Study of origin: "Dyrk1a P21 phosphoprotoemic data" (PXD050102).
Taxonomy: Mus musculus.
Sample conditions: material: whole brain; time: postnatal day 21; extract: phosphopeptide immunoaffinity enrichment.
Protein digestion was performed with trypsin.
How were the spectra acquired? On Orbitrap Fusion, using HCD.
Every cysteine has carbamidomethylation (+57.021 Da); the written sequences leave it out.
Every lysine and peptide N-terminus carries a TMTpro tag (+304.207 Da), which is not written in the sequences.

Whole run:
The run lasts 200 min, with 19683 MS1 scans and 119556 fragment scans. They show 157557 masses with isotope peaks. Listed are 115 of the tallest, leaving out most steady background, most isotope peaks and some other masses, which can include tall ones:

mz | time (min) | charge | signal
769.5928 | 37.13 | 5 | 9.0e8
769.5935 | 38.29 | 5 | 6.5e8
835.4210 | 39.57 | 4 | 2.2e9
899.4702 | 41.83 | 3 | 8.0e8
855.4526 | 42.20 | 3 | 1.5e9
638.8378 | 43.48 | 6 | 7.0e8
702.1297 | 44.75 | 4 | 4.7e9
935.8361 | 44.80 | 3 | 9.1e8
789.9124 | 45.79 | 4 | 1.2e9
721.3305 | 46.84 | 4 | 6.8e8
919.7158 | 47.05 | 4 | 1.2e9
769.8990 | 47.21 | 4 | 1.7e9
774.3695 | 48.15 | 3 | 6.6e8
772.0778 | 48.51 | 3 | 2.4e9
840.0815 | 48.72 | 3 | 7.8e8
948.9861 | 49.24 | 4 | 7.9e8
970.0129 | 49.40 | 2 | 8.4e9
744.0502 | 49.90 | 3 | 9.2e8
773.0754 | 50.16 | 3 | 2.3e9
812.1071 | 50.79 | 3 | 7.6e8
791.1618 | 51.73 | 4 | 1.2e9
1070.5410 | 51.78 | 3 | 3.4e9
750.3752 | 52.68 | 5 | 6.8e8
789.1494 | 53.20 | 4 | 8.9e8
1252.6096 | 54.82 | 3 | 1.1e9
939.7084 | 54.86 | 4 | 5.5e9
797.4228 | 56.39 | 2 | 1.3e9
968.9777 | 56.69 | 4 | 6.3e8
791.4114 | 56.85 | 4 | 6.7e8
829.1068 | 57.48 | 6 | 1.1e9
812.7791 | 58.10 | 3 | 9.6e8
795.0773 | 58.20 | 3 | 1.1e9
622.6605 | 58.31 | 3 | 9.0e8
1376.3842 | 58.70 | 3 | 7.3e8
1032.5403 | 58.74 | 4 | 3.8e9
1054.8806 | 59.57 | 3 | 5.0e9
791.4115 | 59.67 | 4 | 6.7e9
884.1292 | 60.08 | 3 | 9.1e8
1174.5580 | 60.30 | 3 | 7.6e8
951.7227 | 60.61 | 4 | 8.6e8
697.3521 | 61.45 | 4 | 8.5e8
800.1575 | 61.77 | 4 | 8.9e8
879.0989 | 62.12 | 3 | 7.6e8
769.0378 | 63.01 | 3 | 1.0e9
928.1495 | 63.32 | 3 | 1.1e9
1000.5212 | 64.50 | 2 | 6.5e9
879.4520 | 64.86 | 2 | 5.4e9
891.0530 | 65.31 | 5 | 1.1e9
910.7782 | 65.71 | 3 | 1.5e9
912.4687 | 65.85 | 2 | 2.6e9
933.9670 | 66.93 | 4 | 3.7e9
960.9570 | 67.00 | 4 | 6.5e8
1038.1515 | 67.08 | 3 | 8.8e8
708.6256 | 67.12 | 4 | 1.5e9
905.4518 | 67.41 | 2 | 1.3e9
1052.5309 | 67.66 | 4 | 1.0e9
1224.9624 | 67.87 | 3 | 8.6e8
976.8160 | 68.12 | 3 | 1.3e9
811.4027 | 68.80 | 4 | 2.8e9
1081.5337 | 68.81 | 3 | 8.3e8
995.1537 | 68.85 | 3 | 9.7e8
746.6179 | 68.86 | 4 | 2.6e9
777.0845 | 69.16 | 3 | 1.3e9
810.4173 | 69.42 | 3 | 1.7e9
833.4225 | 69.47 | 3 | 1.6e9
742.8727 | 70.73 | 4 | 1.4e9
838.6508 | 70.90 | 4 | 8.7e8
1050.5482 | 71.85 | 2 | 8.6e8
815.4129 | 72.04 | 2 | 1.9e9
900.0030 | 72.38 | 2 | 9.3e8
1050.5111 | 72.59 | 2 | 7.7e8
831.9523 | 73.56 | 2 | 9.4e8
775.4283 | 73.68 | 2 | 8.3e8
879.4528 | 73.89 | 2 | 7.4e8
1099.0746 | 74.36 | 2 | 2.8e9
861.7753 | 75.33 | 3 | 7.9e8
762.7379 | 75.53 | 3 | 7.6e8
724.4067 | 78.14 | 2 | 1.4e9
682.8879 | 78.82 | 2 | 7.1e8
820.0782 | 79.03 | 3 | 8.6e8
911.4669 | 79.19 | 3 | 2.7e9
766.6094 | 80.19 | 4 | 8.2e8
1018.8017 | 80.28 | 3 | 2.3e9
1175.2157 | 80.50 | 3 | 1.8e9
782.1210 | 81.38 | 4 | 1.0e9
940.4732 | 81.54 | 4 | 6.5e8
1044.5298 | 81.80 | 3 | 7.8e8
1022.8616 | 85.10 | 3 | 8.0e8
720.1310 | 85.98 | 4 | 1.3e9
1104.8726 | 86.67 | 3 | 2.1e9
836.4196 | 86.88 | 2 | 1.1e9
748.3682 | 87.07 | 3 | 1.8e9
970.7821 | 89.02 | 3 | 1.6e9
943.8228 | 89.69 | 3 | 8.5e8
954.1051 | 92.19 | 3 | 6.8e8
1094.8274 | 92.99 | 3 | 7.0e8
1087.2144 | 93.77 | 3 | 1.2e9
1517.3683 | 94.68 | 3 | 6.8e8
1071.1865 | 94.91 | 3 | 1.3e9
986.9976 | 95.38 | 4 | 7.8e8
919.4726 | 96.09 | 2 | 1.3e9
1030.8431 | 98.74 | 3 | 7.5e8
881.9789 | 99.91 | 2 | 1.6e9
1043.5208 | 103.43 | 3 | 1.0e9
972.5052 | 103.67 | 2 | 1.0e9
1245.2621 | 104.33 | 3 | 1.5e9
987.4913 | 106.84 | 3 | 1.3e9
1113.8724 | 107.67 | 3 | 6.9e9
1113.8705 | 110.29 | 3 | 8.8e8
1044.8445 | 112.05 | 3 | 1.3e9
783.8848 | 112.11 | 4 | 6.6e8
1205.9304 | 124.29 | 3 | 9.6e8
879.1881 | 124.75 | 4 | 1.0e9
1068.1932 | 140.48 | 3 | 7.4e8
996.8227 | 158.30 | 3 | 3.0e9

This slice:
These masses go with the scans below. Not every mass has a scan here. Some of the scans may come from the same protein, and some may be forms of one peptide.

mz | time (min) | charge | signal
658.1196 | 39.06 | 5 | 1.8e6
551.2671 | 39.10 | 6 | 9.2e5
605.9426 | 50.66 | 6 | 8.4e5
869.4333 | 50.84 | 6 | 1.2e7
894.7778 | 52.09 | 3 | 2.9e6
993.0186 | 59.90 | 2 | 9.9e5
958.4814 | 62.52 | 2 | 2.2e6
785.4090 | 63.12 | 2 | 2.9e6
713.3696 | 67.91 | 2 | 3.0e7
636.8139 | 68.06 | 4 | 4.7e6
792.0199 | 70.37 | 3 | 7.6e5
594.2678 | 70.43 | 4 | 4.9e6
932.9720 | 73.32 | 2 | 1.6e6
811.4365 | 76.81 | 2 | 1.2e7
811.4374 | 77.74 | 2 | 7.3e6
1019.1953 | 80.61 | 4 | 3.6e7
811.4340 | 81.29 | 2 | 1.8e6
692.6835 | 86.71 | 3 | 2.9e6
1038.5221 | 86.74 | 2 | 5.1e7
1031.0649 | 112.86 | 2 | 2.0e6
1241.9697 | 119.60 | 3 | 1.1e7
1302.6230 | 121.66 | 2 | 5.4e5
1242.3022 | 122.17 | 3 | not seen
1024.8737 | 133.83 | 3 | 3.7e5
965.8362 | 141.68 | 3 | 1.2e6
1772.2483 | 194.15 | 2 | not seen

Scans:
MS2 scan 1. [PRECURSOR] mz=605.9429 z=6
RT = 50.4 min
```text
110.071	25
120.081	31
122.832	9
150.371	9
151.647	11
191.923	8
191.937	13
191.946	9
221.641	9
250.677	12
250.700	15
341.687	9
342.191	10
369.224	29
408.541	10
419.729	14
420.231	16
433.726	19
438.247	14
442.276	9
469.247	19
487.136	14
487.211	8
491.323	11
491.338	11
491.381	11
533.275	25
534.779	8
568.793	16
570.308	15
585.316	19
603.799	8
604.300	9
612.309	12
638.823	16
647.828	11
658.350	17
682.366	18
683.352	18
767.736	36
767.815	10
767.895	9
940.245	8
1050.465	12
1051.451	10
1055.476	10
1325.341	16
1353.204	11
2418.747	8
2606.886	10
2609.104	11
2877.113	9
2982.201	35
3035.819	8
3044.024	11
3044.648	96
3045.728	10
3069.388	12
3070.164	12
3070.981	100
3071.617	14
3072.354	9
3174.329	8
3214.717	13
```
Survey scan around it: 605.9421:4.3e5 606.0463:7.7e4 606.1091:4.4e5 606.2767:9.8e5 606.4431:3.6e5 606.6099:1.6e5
Proposed peptides: {"HTDAHAQASAALFDSM(+15.99)HNHQASDSPFS(+79.97)PPR": 0.90}
Source protein: Inositol hexakisphosphate and diphosphoinositol-pentakisphosphate kinase 1 (Ppip5k1, A2ARP1)
Matched peaks:
369.224,y3 +PPR
442.276,b1 +H
221.641,b1^2
658.350,b3 +TD
433.726,b5^2 +AH
469.247,b6^2 +A
533.275,b7^2 +Q
568.793,b8^2 +A
612.309,b9^2 +S
408.541,b9^3
647.828,b10^2 +A
683.352,b11^2 +A
438.247,y4-H3PO4
585.316,y5-H3PO4
682.366,y6-H3PO4
341.687,y6-H3PO4^2
603.799,b9-NH3^2
638.823,b10-H2O^2
110.071,H immonium
120.081,F immonium
604.300,b9-NH3^2 13C

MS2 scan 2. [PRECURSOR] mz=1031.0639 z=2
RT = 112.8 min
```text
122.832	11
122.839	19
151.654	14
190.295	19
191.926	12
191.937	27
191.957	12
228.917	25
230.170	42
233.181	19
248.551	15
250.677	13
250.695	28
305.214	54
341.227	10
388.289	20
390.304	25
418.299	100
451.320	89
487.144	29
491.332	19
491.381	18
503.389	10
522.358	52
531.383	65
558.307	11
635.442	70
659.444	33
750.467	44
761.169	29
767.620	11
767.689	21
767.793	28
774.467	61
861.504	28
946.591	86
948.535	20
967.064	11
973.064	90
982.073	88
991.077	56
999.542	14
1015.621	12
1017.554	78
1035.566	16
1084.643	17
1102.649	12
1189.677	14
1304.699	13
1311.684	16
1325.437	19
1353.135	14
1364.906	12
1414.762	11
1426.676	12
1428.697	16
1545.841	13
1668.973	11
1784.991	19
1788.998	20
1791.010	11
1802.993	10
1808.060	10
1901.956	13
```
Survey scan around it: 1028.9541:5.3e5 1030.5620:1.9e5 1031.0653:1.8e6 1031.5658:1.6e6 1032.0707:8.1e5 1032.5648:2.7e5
Proposed peptides: {"LLQDSSS(+79.97)PVDLAK": 0.98}
Source protein: Nuclear receptor coactivator 2 (Ncoa2, Q61026)
Matched peaks:
451.320,y1 +K
522.358,y2 +A
635.442,y3 +L
750.467,y4 +D
946.591,y6 +PV
418.299,b1 +L
531.383,b2 +L
659.444,b3 +Q
774.467,b4 +D
861.504,b5 +S
948.535,b6 +S
1426.676,b10
1015.621,y7-H3PO4
1102.649,y8-H3PO4
1189.677,y9-H3PO4
1304.699,y10-H3PO4
1545.841,y12-H3PO4
1017.554,b7-H3PO4
390.304,a1
503.389,a2
982.073,precursor-H3PO4^2
305.214,tag ion

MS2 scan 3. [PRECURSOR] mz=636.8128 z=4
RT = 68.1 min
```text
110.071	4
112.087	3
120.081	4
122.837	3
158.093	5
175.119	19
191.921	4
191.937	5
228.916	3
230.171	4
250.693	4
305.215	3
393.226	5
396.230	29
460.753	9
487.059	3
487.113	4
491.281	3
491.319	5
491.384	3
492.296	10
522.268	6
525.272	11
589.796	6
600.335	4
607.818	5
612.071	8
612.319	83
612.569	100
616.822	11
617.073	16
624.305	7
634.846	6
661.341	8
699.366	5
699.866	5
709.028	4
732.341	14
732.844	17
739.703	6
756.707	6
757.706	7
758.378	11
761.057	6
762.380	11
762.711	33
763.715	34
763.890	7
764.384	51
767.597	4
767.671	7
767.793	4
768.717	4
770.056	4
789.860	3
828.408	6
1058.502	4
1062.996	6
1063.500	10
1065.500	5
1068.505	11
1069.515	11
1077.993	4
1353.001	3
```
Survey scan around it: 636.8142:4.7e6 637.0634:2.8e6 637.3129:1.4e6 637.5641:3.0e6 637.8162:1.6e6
Proposed peptides: {"MKDTDS(+79.97)EEEIREAFR": 0.99}
Source protein: Calmodulin-1 (Calm1, P0DP26) (or a close relative)
Matched peaks:
175.119,y1 +R
393.226,y3 +AF
522.268,y4 +E
396.230,y6^2 +IR
460.753,y7^2 +E
525.272,y8^2 +E
589.796,y9^2 +E
492.296,b3^2 +MKD
600.335,b5^2 +TD
158.093,y1-NH3
661.341,y5-NH3
624.305,y10-H3PO4^2
732.341,y12-H3PO4^2
789.860,y13-H3PO4^2
634.846,b6-H3PO4^2
699.366,b7-H3PO4^2
763.890,b8-H3PO4^2
828.408,b9-H3PO4^2
612.319,precursor-H3PO4^4
112.087,R-NH3 immonium
120.081,F immonium
305.215,tag ion
612.569,precursor-H3PO4^4 13C
699.866,b7-H3PO4^2 13C
732.844,y12-H3PO4^2 13C

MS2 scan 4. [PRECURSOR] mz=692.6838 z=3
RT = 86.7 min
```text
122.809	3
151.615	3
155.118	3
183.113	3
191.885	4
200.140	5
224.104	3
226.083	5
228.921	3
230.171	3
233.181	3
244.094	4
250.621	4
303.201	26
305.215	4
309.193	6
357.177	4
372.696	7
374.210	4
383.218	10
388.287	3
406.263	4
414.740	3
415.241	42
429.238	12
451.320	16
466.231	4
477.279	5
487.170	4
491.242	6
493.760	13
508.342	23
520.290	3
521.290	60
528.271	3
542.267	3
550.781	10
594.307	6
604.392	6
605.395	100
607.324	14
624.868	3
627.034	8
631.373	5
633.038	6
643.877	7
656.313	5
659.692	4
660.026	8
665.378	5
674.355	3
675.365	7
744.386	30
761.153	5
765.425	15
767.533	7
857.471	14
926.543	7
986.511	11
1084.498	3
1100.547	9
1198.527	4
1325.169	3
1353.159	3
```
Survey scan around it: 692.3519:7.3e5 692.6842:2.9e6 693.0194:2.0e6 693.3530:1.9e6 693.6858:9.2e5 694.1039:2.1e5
Proposed peptides: {"TDPGS(+79.97)IENLCPGK": 0.99}
Source protein: Inositol hexakisphosphate and diphosphoinositol-pentakisphosphate kinase 1 (Ppip5k1, A2ARP1)
Matched peaks:
451.320,y1 +K
508.342,y2 +G
605.395,y3 +P
303.201,y3^2
765.425,y4 +C
383.218,y4^2
406.263,b1 +T
521.290,b2 +D
675.365,b4 +PG
1084.498,b7 +S(+79.97)IE
1198.527,b8 +N
744.386,b5-H3PO4
857.471,b6-H3PO4
986.511,b7-H3PO4
1100.547,b8-H3PO4
660.026,precursor-H3PO4^3
226.083,int. EN-H2O
244.094,int. EN
357.177,int. IEN
305.215,tag ion

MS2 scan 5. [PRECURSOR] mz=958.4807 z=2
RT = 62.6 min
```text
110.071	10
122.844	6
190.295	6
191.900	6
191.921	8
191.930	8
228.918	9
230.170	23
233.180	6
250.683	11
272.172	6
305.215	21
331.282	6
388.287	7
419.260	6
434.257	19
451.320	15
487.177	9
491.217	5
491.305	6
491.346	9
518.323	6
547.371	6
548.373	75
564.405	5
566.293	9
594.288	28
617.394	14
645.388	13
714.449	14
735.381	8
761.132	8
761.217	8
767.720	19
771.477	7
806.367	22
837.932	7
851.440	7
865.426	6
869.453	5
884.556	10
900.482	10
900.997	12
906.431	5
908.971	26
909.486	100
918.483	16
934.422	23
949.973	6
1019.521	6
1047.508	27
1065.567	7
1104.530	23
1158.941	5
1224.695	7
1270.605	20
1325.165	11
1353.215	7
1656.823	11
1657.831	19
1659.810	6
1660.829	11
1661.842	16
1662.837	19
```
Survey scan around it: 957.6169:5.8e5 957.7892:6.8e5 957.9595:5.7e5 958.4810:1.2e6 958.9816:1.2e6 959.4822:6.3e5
Proposed peptides: {"ECPDQLGPS(+79.97)PK": 0.99}
Source protein: Nuclear receptor coactivator 2 (Ncoa2, Q61026)
Matched peaks:
451.320,y1 +K
548.373,y2 +P
869.453,y5 +GPS(+79.97)
434.257,b1 +E
594.288,b2 +C
806.367,b4 +PD
934.422,b5 +Q
1047.508,b6 +L
1104.530,b7 +G
617.394,y3-H3PO4
714.449,y4-H3PO4
851.440,y5-H2O
884.556,y6-H3PO4
1224.695,y9-H3PO4
1270.605,b9-H3PO4
566.293,a2
906.431,a5
1019.521,a6
909.486,precursor-H3PO4^2
949.973,precursor-NH3^2
305.215,tag ion

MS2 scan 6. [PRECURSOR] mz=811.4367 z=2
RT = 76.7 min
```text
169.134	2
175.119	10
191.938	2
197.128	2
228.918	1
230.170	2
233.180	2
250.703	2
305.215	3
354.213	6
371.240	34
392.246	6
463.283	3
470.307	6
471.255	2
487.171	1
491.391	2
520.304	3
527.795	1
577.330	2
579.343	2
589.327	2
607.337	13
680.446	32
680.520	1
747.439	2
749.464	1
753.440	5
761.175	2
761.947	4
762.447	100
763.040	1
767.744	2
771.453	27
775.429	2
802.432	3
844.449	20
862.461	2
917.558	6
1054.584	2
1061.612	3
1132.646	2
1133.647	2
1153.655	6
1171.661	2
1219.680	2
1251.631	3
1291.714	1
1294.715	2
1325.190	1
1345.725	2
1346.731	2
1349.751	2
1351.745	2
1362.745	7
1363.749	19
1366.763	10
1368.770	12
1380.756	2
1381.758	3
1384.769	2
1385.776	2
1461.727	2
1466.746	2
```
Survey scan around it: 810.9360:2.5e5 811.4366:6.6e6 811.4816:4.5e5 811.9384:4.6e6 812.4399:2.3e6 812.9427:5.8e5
Proposed peptides: {"SAGSPAS(+79.97)PLVPVR": 0.99}
Source protein: Potassium/sodium hyperpolarization-activated cyclic nucleotide-gated channel 3 (Hcn3, O88705)
Matched peaks:
175.119,y1 +R
371.240,y3 +PV
470.307,y4 +V
680.446,y6 +PL
392.246,b1 +S
463.283,b2 +A
520.304,b3 +G
607.337,b4 +S
775.429,b6 +PA
1251.631,b10
354.213,y3-NH3
749.464,y7-H3PO4
917.558,y9-H3PO4
1061.612,y11-H3PO4
1132.646,y12-H3PO4
589.327,b4-H2O
844.449,b7-H3PO4
1054.584,b9-H3PO4
1153.655,b10-H3PO4
579.343,a4
762.447,precursor-H3PO4^2
802.432,precursor-H2O^2
169.134,int. VP-CO
197.128,int. VP
305.215,tag ion
1133.647,y12-H3PO4 13C

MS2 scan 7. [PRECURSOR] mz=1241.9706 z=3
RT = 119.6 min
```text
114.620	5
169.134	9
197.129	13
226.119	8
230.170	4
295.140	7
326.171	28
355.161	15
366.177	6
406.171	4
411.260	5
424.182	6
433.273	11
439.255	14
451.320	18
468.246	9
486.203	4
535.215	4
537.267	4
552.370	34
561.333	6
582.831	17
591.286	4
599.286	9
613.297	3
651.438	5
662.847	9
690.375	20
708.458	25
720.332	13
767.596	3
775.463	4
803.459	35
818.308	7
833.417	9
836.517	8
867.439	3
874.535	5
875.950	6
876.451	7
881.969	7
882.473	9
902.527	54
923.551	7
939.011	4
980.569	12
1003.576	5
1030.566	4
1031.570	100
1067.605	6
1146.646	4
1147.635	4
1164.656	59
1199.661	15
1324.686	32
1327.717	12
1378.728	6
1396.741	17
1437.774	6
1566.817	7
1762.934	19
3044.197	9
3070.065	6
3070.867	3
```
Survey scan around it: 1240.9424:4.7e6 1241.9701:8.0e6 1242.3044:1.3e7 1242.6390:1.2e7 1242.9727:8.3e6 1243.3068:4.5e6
Proposed peptides: {"QQELVEPAQS(+79.97)PQELPVEICPSGSQGVTK": 0.99}
Source protein: Inositol hexakisphosphate and diphosphoinositol-pentakisphosphate kinase 1 (Ppip5k1, A2ARP1)
Matched peaks:
451.320,y1 +K
552.370,y2 +T
651.438,y3 +V
708.458,y4 +G
836.517,y5 +Q
923.551,y6 +S
980.569,y7 +G
1067.605,y8 +S
1164.656,y9 +P
582.831,y9^2
1324.686,y10 +C
662.847,y10^2
1437.774,y11 +I
1566.817,y12 +E
1762.934,y14 +PV
881.969,y14^2
433.273,b1 +Q
561.333,b2 +Q
690.375,b3 +E
803.459,b4 +L
902.527,b5 +V
1031.570,b6 +E
1199.661,b8 +PA
1327.717,b9 +Q
1146.646,y9-H2O
1147.635,y9-NH3
1396.741,b10-H3PO4
775.463,a4
874.535,a5
1003.576,a6
169.134,int. PV-CO
197.129,int. PV
226.119,int. PQ
326.171,int. VEP
355.161,int. PQE
439.255,int. LVEP
468.246,int. PQEL
599.286,int. PVEIC
882.473,y14^2 13C

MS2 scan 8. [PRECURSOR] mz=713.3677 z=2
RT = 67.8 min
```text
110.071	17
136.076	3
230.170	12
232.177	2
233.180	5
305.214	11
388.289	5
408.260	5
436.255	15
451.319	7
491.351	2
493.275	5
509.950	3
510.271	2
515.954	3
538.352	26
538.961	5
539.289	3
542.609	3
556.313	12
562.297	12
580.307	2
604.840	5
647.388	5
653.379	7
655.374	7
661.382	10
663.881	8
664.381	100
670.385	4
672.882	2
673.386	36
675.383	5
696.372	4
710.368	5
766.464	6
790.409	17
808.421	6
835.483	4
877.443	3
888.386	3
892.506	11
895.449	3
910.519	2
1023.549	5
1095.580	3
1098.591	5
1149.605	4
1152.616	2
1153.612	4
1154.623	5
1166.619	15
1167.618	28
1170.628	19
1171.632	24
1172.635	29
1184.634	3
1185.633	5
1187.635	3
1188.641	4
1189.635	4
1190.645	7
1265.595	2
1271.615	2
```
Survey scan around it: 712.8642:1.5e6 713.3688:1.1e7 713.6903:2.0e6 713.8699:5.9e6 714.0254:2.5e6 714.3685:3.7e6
Proposed peptides: {"MGS(+79.97)LDSK": 0.95}
Source protein: Nuclear receptor coactivator 2 (Ncoa2, Q61026)
Matched peaks:
451.319,y1 +K
538.352,y2 +S
653.379,y3 +D
766.464,y4 +L
436.255,b1 +M
493.275,b2 +G
888.386,b5 +S(+79.97)LD
835.483,y5-H3PO4
892.506,y6-H3PO4
562.297,b3-H3PO4
675.383,b4-H3PO4
790.409,b5-H3PO4
877.443,b6-H3PO4
408.260,a1
664.381,precursor-H3PO4^2
305.214,tag ion

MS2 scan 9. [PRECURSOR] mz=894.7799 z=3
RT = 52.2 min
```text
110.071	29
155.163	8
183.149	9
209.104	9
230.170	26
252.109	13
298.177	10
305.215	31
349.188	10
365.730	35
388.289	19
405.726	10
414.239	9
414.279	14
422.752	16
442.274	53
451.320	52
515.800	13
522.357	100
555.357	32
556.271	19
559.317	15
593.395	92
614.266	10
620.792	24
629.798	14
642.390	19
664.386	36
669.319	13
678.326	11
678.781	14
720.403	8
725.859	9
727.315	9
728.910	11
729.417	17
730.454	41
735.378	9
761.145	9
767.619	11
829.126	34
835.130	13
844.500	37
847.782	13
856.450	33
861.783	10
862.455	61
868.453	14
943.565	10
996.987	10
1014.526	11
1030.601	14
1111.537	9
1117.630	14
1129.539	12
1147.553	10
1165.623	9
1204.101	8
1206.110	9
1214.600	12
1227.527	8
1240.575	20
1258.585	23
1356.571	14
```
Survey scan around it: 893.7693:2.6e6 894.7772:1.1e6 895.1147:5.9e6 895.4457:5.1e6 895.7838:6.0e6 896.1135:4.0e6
Proposed peptides: {"HSSLTISSSQTTDSGTYFCVLS": 0.40}
Source protein: T cell receptor alpha variable 13-5 (Trav13-5, A0A0B4J1K3), if the peptide is right
Matched peaks:
442.274,b1 +H
729.417,b4 +SSL
943.565,b6 +TI
1030.601,b7 +S
515.800,b7^2
1117.630,b8 +S
559.317,b8^2
414.279,a1
110.071,H immonium
305.215,tag ion

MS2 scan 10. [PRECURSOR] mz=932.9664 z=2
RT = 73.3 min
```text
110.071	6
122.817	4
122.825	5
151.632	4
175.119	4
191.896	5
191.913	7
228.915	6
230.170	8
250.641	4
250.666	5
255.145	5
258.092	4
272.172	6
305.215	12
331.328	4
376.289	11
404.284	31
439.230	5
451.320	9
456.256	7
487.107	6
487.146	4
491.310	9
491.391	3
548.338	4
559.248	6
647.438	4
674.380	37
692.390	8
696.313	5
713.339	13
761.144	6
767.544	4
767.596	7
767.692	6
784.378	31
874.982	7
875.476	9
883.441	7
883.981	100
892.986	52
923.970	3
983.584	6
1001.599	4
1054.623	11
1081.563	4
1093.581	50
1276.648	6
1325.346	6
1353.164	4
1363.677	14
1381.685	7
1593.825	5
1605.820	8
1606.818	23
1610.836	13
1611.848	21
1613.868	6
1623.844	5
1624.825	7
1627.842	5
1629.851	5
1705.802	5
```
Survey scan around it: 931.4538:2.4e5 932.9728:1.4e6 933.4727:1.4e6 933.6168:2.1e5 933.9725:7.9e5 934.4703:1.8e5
Proposed peptides: {"VSGGS(+79.97)PLVAPCPSPR": 0.99}
Source protein: N-lysine methyltransferase SETD6 (Setd6, Q9CWY3)
Matched peaks:
175.119,y1 +R
272.172,y2 +P
456.256,y4 +PS
713.339,y6 +PC
784.378,y7 +A
883.441,y8 +V
1093.581,y10 +PL
404.284,b1 +V
491.310,b2 +S
548.338,b3 +G
1081.563,b8
255.145,y2-NH3
439.230,y4-NH3
696.313,y6-NH3
1276.648,y13-H3PO4
1363.677,y14-H3PO4
674.380,b5-H3PO4
983.584,b8-H3PO4
1054.623,b9-H3PO4
376.289,a1
883.981,precursor-H3PO4^2
923.970,precursor-H2O^2
258.092,int. PC
305.215,tag ion

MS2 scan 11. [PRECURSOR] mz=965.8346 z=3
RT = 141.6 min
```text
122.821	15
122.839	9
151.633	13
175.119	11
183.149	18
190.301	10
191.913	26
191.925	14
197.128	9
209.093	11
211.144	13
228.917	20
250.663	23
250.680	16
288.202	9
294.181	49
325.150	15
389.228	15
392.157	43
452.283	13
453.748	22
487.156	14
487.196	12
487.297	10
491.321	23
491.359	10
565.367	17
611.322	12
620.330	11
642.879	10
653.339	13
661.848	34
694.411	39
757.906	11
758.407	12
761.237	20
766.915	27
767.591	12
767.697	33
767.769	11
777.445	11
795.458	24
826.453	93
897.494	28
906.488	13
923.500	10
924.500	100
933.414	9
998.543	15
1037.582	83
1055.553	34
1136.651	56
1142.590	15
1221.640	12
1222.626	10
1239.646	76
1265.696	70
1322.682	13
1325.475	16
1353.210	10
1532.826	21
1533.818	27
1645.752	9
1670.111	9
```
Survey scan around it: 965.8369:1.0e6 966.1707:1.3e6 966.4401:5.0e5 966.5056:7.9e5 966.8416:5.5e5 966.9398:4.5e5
Proposed peptides: {"FLETELVEPLT(+79.97)PSGTAPNQAQLR": 0.99}
Source protein: Receptor tyrosine-protein kinase erbB-4 (Erbb4, Q61527)
Matched peaks:
175.119,y1 +R
288.202,y2 +L
487.297,y4 +AQ
826.453,y7 +PNQ
897.494,y8 +A
998.543,y9 +T
1055.553,y10 +G
1142.590,y11 +S
1239.646,y12 +P
620.330,y12^2
452.283,b1 +F
565.367,b2 +L
694.411,b3 +E
795.458,b4 +T
924.500,b5 +E
1037.582,b6 +L
1136.651,b7 +V
1265.696,b8 +E
1221.640,y12-H2O
611.322,y12-H2O^2
1322.682,y13-H3PO4
661.848,y13-H3PO4^2
1532.826,y15-H3PO4
766.915,y15-H3PO4^2
777.445,b4-H2O
906.488,b5-H2O
183.149,int. PL-CO
211.144,int. PL
392.157,int. PLT(+79.97)
1533.818,y15-H3PO4 13C

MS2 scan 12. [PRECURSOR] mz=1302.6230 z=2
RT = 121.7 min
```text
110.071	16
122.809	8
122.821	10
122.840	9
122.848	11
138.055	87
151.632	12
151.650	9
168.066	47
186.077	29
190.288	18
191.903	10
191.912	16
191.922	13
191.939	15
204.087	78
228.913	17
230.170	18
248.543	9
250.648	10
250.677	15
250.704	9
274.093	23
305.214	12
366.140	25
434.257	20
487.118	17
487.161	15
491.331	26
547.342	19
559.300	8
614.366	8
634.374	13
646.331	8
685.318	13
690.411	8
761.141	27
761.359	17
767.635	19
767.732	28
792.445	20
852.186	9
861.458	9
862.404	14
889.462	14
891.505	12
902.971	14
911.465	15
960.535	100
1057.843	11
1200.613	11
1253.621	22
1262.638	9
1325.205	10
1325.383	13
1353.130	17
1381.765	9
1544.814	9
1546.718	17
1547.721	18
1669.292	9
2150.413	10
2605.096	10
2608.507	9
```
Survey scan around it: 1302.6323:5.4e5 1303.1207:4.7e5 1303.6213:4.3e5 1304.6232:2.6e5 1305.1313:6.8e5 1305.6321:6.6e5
Proposed peptides: not identified

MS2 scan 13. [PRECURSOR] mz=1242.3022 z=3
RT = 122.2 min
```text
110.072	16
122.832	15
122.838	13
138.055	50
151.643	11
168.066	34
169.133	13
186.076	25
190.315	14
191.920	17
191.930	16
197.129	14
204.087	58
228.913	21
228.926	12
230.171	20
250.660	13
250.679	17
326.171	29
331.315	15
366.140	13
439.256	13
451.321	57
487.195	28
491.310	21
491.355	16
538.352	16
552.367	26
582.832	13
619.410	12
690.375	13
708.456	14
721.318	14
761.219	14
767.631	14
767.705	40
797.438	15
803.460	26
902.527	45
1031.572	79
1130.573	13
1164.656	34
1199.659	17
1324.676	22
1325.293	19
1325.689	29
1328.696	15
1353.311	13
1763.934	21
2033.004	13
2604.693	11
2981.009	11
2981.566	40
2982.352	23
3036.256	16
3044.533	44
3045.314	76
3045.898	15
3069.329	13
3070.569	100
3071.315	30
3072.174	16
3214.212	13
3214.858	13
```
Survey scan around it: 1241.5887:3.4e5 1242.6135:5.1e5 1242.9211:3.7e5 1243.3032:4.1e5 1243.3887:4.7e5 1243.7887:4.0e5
Proposed peptides: {"QQELVEPAQS(+79.97)PQELPVEICPSGSQGVTK selected as M+1": 0.55, "QQELVEPAQ(+0.98)S(+79.97)PQELPVEICPSGSQGVTK": 0.30}
Source protein: Inositol hexakisphosphate and diphosphoinositol-pentakisphosphate kinase 1 (Ppip5k1, A2ARP1)
Matched peaks for the leading candidate:
451.321,y1 +K
552.367,y2 +T
708.456,y4 +GV
1164.656,y9
582.832,y9^2
1324.676,y10 +C
690.375,b3 +QQE
803.460,b4 +L
902.527,b5 +V
1031.572,b6 +E
1199.659,b8 +PA
326.171,int. VEP
439.256,int. LVEP
1325.689,y10 13C

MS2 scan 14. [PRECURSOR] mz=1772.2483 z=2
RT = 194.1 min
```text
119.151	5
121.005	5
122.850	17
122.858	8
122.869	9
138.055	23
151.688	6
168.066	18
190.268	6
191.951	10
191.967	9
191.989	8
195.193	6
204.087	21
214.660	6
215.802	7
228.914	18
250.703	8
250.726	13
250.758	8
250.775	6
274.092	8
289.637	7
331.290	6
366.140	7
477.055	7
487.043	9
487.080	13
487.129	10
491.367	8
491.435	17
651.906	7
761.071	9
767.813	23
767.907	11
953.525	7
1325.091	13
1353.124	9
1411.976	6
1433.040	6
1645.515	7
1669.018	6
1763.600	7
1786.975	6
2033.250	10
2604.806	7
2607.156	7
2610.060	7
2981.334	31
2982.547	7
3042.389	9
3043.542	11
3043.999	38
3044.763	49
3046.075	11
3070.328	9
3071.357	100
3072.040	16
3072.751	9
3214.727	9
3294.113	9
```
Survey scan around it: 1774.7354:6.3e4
Proposed peptides: none found

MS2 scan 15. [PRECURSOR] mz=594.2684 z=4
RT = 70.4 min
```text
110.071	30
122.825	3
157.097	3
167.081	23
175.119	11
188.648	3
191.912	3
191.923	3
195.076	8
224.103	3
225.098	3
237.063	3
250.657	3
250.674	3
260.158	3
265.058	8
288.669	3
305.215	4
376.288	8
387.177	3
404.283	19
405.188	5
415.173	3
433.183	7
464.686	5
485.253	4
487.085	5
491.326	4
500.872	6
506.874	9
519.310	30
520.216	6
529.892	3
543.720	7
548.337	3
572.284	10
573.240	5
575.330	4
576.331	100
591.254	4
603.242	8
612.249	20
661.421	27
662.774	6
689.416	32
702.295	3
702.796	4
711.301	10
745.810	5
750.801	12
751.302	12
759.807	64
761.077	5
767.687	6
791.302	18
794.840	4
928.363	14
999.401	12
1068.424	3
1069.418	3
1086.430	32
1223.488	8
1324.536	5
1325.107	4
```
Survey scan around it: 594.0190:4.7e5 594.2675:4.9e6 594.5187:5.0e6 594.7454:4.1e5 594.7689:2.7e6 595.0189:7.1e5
Proposed peptides: {"VDGCILT(+79.97)T(+79.97)LEEEDM(+15.99)IR": 0.85}
Source protein: Probable inactive allantoicase (Allc, Q9JHX6)
Matched peaks:
175.119,y1 +R
928.363,y14^2
464.686,y14^4
404.283,b1 +V
519.310,b2 +D
576.331,b3 +G
376.288,a1
548.337,a3
305.215,tag ion

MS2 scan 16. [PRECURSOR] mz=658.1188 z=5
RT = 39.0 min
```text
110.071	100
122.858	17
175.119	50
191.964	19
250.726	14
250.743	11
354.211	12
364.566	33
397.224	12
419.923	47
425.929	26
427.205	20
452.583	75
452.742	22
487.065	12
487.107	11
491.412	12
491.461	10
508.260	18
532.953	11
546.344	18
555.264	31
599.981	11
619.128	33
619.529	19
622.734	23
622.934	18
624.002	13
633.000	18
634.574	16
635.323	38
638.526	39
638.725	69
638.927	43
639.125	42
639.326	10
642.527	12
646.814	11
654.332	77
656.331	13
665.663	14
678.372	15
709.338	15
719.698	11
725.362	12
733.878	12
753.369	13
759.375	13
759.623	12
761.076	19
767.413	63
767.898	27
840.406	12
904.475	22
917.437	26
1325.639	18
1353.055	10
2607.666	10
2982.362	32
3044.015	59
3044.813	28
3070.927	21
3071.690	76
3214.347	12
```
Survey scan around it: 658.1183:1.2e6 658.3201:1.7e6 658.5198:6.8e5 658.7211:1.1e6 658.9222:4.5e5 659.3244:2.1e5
Proposed peptides: {"KRS(+79.97)EPS(+79.97)PGSSGGVMEQHLVQHDR": 0.99}
Source protein: Potassium/sodium hyperpolarization-activated cyclic nucleotide-gated channel 3 (Hcn3, O88705)
Matched peaks:
175.119,y1 +R
427.205,y3 +HD
555.264,y4 +Q
654.332,y5 +V
767.413,y6 +L
904.475,y7 +H
452.742,y7^2
646.814,y10^2 +MEQ
753.369,y13^2 +GGV
840.406,y15^2 +SS
917.437,y17^2 +PG
354.211,b3^3 +KRS(+79.97)
397.224,b4^3 +E
665.663,b13^3
709.338,b14^3 +M
508.260,y8-NH3^2
546.344,b4-H3PO4^2
678.372,b6-H3PO4^2
638.526,precursor-H3PO4^5
110.071,H immonium
638.725,precursor-H3PO4^5 13C
638.927,precursor-H3PO4^5 13C2
639.125,precursor-H3PO4^5 13C3

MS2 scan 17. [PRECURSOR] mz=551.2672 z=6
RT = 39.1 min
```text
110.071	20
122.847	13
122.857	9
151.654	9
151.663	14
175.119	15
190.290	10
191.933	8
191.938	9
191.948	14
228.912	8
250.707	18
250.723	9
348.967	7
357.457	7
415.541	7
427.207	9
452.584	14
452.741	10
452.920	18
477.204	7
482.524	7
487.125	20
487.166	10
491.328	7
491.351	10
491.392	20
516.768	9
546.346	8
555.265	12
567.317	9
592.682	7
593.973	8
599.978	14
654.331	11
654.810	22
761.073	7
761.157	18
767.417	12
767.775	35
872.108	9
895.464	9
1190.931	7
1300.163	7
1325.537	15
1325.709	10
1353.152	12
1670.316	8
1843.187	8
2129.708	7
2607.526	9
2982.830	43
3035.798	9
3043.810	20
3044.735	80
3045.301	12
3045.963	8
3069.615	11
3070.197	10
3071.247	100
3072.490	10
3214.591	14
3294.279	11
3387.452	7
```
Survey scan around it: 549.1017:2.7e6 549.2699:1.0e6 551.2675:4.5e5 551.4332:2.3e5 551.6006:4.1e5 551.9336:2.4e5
Against scan 16, this peptide measures about 16.00 Da heavier. Shared peaks include that scan's y1, y3, y4, y5, y6 and y7^2. Moved by the same mass, divided by the ion's charge: that scan's y10^2 to 654.810.
Proposed peptides: {"KRS(+79.97)EPS(+79.97)PGSSGGVM(+15.99)EQHLVQHDR": 0.55, "KRS(+79.97)EPSPGS(+79.97)SGGVM(+15.99)EQHLVQHDR": 0.15, "KRS(+79.97)EPSPGSS(+79.97)GGVM(+15.99)EQHLVQHDR": 0.10}
Source protein: Potassium/sodium hyperpolarization-activated cyclic nucleotide-gated channel 3 (Hcn3, O88705)
Matched peaks for the leading candidate:
175.119,y1 +R
427.207,y3 +HD
555.265,y4 +Q
654.331,y5 +V
767.417,y6 +L
452.741,y7^2 +H
516.768,y8^2 +Q
654.810,y10^2 +M(+15.99)E
546.346,b4-H3PO4^2
110.071,H immonium

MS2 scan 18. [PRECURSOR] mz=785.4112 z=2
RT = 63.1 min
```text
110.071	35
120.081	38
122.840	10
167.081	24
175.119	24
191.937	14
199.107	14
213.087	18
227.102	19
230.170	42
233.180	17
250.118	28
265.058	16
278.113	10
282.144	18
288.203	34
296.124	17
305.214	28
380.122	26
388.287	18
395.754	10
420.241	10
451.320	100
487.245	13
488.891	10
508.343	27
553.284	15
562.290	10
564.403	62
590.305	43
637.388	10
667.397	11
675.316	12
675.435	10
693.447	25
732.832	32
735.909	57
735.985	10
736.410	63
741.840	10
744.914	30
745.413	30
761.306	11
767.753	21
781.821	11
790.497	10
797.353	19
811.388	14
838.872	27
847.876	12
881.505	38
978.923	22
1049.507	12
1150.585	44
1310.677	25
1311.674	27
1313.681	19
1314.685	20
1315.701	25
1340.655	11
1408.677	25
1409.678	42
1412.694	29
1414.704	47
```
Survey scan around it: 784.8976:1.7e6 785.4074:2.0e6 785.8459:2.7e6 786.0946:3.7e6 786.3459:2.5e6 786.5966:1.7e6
Proposed peptides: {"DGNGYISAAELR": 0.80}
Source protein: Calmodulin-1 (Calm1, P0DP26), if the peptide is right
Matched peaks:
175.119,y1 +R
288.203,y2 +L
1150.585,y11
420.241,b1 +D
811.388,b5
305.214,tag ion

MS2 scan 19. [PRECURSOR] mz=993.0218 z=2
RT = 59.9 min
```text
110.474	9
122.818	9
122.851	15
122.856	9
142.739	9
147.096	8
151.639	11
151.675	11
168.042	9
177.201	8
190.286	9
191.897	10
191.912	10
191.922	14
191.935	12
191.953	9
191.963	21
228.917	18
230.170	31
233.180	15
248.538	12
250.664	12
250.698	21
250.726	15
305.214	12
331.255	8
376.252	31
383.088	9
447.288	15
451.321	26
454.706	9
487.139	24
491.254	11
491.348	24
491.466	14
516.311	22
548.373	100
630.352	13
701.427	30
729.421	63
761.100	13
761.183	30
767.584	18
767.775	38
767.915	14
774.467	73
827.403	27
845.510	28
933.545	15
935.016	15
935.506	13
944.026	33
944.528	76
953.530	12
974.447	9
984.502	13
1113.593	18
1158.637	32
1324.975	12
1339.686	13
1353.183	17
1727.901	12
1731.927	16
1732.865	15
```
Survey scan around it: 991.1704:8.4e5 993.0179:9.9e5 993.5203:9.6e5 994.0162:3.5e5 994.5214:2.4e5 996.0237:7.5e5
Proposed peptides: {"AAS(+79.97)GGVPESAPEPK": 0.99}
Source protein: Potassium/sodium hyperpolarization-activated cyclic nucleotide-gated channel 3 (Hcn3, O88705)
Matched peaks:
451.321,y1 +K
548.373,y2 +P
774.467,y4 +PE
845.510,y5 +A
1158.637,y8 +PES
376.252,b1 +A
447.288,b2 +A
827.403,b6
516.311,b3-H3PO4
630.352,b5-H3PO4
729.421,b6-H3PO4
1113.593,b10-H3PO4
1339.686,b12-H3PO4
944.026,precursor-H3PO4^2
984.502,precursor-NH3^2
305.214,tag ion

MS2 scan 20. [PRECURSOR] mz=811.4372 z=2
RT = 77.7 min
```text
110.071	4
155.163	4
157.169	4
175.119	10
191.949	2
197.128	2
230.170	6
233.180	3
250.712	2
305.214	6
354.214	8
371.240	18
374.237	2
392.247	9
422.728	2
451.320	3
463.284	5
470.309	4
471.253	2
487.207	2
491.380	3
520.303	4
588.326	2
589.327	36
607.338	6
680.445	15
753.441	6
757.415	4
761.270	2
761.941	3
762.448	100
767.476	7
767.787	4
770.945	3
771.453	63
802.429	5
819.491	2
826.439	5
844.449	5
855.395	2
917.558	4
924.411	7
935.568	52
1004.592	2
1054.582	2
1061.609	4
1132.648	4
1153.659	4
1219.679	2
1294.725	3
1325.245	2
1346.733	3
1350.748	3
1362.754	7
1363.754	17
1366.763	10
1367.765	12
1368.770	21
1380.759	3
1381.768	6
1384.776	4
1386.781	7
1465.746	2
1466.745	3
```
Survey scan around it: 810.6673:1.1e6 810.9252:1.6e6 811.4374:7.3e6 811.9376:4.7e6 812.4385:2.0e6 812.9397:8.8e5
Same precursor as scan 6. A modification may sit on another residue here, which would move the fragments between the two sites. Recurring here: scan 6's b1, b2, b3, y1, y3, y4 and y6.
Proposed peptides: {"SAGS(+79.97)PASPLVPVR": 0.99}
Source protein: Potassium/sodium hyperpolarization-activated cyclic nucleotide-gated channel 3 (Hcn3, O88705)
Matched peaks:
175.119,y1 +R
371.240,y3 +PV
470.309,y4 +V
680.445,y6 +PL
767.476,y7 +S
935.568,y9 +PA
392.247,b1 +S
463.284,b2 +A
520.303,b3 +G
855.395,b6 +S(+79.97)PA
354.214,y3-NH3
917.558,y9-H2O
1004.592,y10-H3PO4
1061.609,y11-H3PO4
1132.648,y12-H3PO4
589.327,b4-H3PO4
757.415,b6-H3PO4
844.449,b7-H3PO4
924.411,b7-H2O
1054.582,b9-H3PO4
1153.659,b10-H3PO4
762.448,precursor-H3PO4^2
802.429,precursor-H2O^2
197.128,int. VP
305.214,tag ion

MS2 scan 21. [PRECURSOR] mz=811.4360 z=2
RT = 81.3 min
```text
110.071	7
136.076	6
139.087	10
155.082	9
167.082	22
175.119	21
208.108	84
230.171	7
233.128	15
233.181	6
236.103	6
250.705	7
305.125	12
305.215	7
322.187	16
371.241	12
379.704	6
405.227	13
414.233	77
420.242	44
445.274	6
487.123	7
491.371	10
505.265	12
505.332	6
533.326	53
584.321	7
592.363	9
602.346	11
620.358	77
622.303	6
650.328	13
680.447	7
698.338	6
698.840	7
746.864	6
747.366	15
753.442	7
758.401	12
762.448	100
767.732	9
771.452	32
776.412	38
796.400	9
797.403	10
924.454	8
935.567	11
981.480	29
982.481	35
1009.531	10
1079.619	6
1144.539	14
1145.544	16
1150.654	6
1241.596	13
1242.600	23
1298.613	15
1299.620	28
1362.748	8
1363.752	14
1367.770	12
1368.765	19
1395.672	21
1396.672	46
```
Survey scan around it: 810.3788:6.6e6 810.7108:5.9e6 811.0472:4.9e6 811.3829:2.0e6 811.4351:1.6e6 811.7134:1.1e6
The same precursor as scan 6, but 5 min later. A modification may sit on another residue here, which would move the fragments between the two sites. Shared peaks include scan 6's y1, y3 and y6.
Proposed peptides: {"S(+79.97)AGSPASPLVPVR": 0.85}
Source protein: Potassium/sodium hyperpolarization-activated cyclic nucleotide-gated channel 3 (Hcn3, O88705)
Matched peaks:
175.119,y1 +R
371.241,y3 +PV
680.447,y6 +PLV
935.567,y9 +PAS
1079.619,y11 +GS
1150.654,y12 +A
445.274,b2-H3PO4
762.448,precursor-H3PO4^2
305.215,tag ion

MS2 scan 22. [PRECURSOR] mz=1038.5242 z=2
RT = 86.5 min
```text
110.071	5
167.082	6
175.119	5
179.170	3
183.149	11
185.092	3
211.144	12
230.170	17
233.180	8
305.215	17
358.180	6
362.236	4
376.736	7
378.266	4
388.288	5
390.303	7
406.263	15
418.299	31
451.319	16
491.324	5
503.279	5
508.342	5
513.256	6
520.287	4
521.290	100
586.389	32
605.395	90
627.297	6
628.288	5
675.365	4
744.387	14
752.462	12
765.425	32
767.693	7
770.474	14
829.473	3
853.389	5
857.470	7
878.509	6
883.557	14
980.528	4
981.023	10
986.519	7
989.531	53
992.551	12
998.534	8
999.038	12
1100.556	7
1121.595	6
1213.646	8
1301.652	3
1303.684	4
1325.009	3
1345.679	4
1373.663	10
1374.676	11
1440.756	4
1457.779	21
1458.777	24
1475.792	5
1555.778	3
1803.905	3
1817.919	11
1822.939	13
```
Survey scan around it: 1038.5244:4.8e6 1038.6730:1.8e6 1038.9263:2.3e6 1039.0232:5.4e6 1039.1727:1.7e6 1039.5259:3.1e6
The same neutral mass as scan 4, in a different charge state and at about the same time. Shared peaks include that scan's b1, b2, b4, y1, y2, y3 and y4.
Proposed peptides: {"TDPGS(+79.97)IENLCPGK": 0.99}
Source protein: Inositol hexakisphosphate and diphosphoinositol-pentakisphosphate kinase 1 (Ppip5k1, A2ARP1)
Matched peaks:
451.319,y1 +K
508.342,y2 +G
605.395,y3 +P
765.425,y4 +C
878.509,y5 +L
992.551,y6 +N
1121.595,y7 +E
406.263,b1 +T
521.290,b2 +D
675.365,b4 +PG
1457.779,y11-H3PO4
503.279,b2-H2O
744.387,b5-H3PO4
857.470,b6-H3PO4
986.519,b7-H3PO4
1100.556,b8-H3PO4
1213.646,b9-H3PO4
1373.663,b10-H3PO4
378.266,a1
989.531,precursor-H3PO4^2
305.215,tag ion
1374.676,b10-H3PO4 13C
1458.777,y11-H3PO4 13C

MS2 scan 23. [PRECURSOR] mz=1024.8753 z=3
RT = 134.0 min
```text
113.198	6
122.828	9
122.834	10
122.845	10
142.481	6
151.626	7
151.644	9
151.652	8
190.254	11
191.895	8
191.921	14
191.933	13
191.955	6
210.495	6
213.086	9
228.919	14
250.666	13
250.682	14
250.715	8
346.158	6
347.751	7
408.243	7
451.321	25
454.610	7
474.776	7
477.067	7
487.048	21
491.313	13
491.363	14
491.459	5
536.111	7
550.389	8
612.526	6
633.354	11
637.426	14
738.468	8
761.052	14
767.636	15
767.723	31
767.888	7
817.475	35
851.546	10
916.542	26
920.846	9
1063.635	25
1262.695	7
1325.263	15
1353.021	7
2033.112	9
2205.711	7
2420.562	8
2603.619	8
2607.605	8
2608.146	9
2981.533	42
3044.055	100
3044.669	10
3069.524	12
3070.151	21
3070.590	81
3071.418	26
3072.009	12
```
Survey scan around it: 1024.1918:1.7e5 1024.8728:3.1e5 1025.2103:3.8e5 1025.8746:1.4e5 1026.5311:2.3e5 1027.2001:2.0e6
Proposed peptides: {"AEQLAVN(+0.98)GAS(+79.97)LGPSISEPDLTSVK": 0.30, "AEQLAVNGAS(+79.97)LGPSISEPDLTSVK selected as M+1": 0.25, "AEQLAVNGASLGPS(+79.97)ISEPDLTSVK selected as M+1": 0.15, "AEQLAVNGASLGPSIS(+79.97)EPDLTSVK selected as M+1": 0.15}
Source protein: Tyrosine-protein phosphatase non-receptor type 14 (Ptpn14, Q62130)
Matched peaks for the leading candidate:
451.321,y1 +K
550.389,y2 +V
637.426,y3 +S
738.468,y4 +T
851.546,y5 +L
1063.635,y7 +PD
633.354,b3 +AEQ
817.475,b5 +LA
916.542,b6 +V

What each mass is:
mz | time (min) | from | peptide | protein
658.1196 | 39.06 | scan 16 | KRS(+79.97)EPS(+79.97)PGSSGGVMEQHLVQHDR | Hcn3
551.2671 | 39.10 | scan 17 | KRS(+79.97)EPS(+79.97)PGSSGGVM(+15.99)EQHLVQHDR (site uncertain) | Hcn3
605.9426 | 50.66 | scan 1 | HTDAHAQASAALFDSM(+15.99)HNHQASDSPFS(+79.97)PPR | Ppip5k1
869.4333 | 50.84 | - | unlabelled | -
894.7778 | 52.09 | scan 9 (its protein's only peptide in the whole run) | HSSLTISSSQTTDSGTYFCVLS (only a guess) | Trav13-5, if the peptide is right (rests on one peptide)
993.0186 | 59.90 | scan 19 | AAS(+79.97)GGVPESAPEPK | Hcn3
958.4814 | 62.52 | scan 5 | ECPDQLGPS(+79.97)PK | Ncoa2
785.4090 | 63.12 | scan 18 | DGNGYISAAELR (uncertain) | Calm1, if the peptide is right
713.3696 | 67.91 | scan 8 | MGS(+79.97)LDSK | Ncoa2
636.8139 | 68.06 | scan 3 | MKDTDS(+79.97)EEEIREAFR | Calm1 (or a close relative)
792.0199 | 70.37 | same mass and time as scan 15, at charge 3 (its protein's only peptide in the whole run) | VDGCILT(+79.97)T(+79.97)LEEEDM(+15.99)IR | Allc (rests on one peptide)
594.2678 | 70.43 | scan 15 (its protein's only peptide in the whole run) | VDGCILT(+79.97)T(+79.97)LEEEDM(+15.99)IR | Allc (rests on one peptide)
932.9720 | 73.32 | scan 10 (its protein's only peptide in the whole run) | VSGGS(+79.97)PLVAPCPSPR | Setd6 (rests on one peptide)
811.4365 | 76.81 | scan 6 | SAGSPAS(+79.97)PLVPVR | Hcn3
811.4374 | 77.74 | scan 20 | SAGS(+79.97)PASPLVPVR | Hcn3
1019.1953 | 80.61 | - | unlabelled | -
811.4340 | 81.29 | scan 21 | S(+79.97)AGSPASPLVPVR | Hcn3
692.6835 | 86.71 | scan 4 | TDPGS(+79.97)IENLCPGK | Ppip5k1
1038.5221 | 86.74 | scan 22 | TDPGS(+79.97)IENLCPGK | Ppip5k1
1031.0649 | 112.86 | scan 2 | LLQDSSS(+79.97)PVDLAK | Ncoa2
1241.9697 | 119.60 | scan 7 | QQELVEPAQS(+79.97)PQELPVEICPSGSQGVTK | Ppip5k1
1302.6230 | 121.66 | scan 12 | unlabelled | -
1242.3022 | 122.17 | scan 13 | QQELVEPAQS(+79.97)PQELPVEICPSGSQGVTK selected as M+1 (uncertain) | Ppip5k1
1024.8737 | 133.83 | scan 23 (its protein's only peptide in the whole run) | AEQLAVN(+0.98)GAS(+79.97)LGPSISEPDLTSVK (modification uncertain) | Ptpn14 (rests on one peptide)
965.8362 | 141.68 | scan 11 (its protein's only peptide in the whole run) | FLETELVEPLT(+79.97)PSGTAPNQAQLR | Erbb4 (rests on one peptide)
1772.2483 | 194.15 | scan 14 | unlabelled | -

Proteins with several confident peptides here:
- Scans 1, 4, 7, 13 and 22: 3 peptides of Inositol hexakisphosphate and diphosphoinositol-pentakisphosphate kinase 1 (Ppip5k1, A2ARP1). These scans cover residues 935-947, 1114-1143 and 1225-1252 of its 1436 residues.
- Scans 2, 5 and 8: 3 peptides of Nuclear receptor coactivator 2 (Ncoa2, Q61026). These scans cover residues 21-31, 577-583 and 693-705 of its 1462 residues.
- Scans 6, 16, 17, 19, 20 and 21: 3 peptides of Potassium/sodium hyperpolarization-activated cyclic nucleotide-gated channel 3 (Hcn3, O88705). These scans cover residues 31-44, 556-578 and 648-660 of its 779 residues.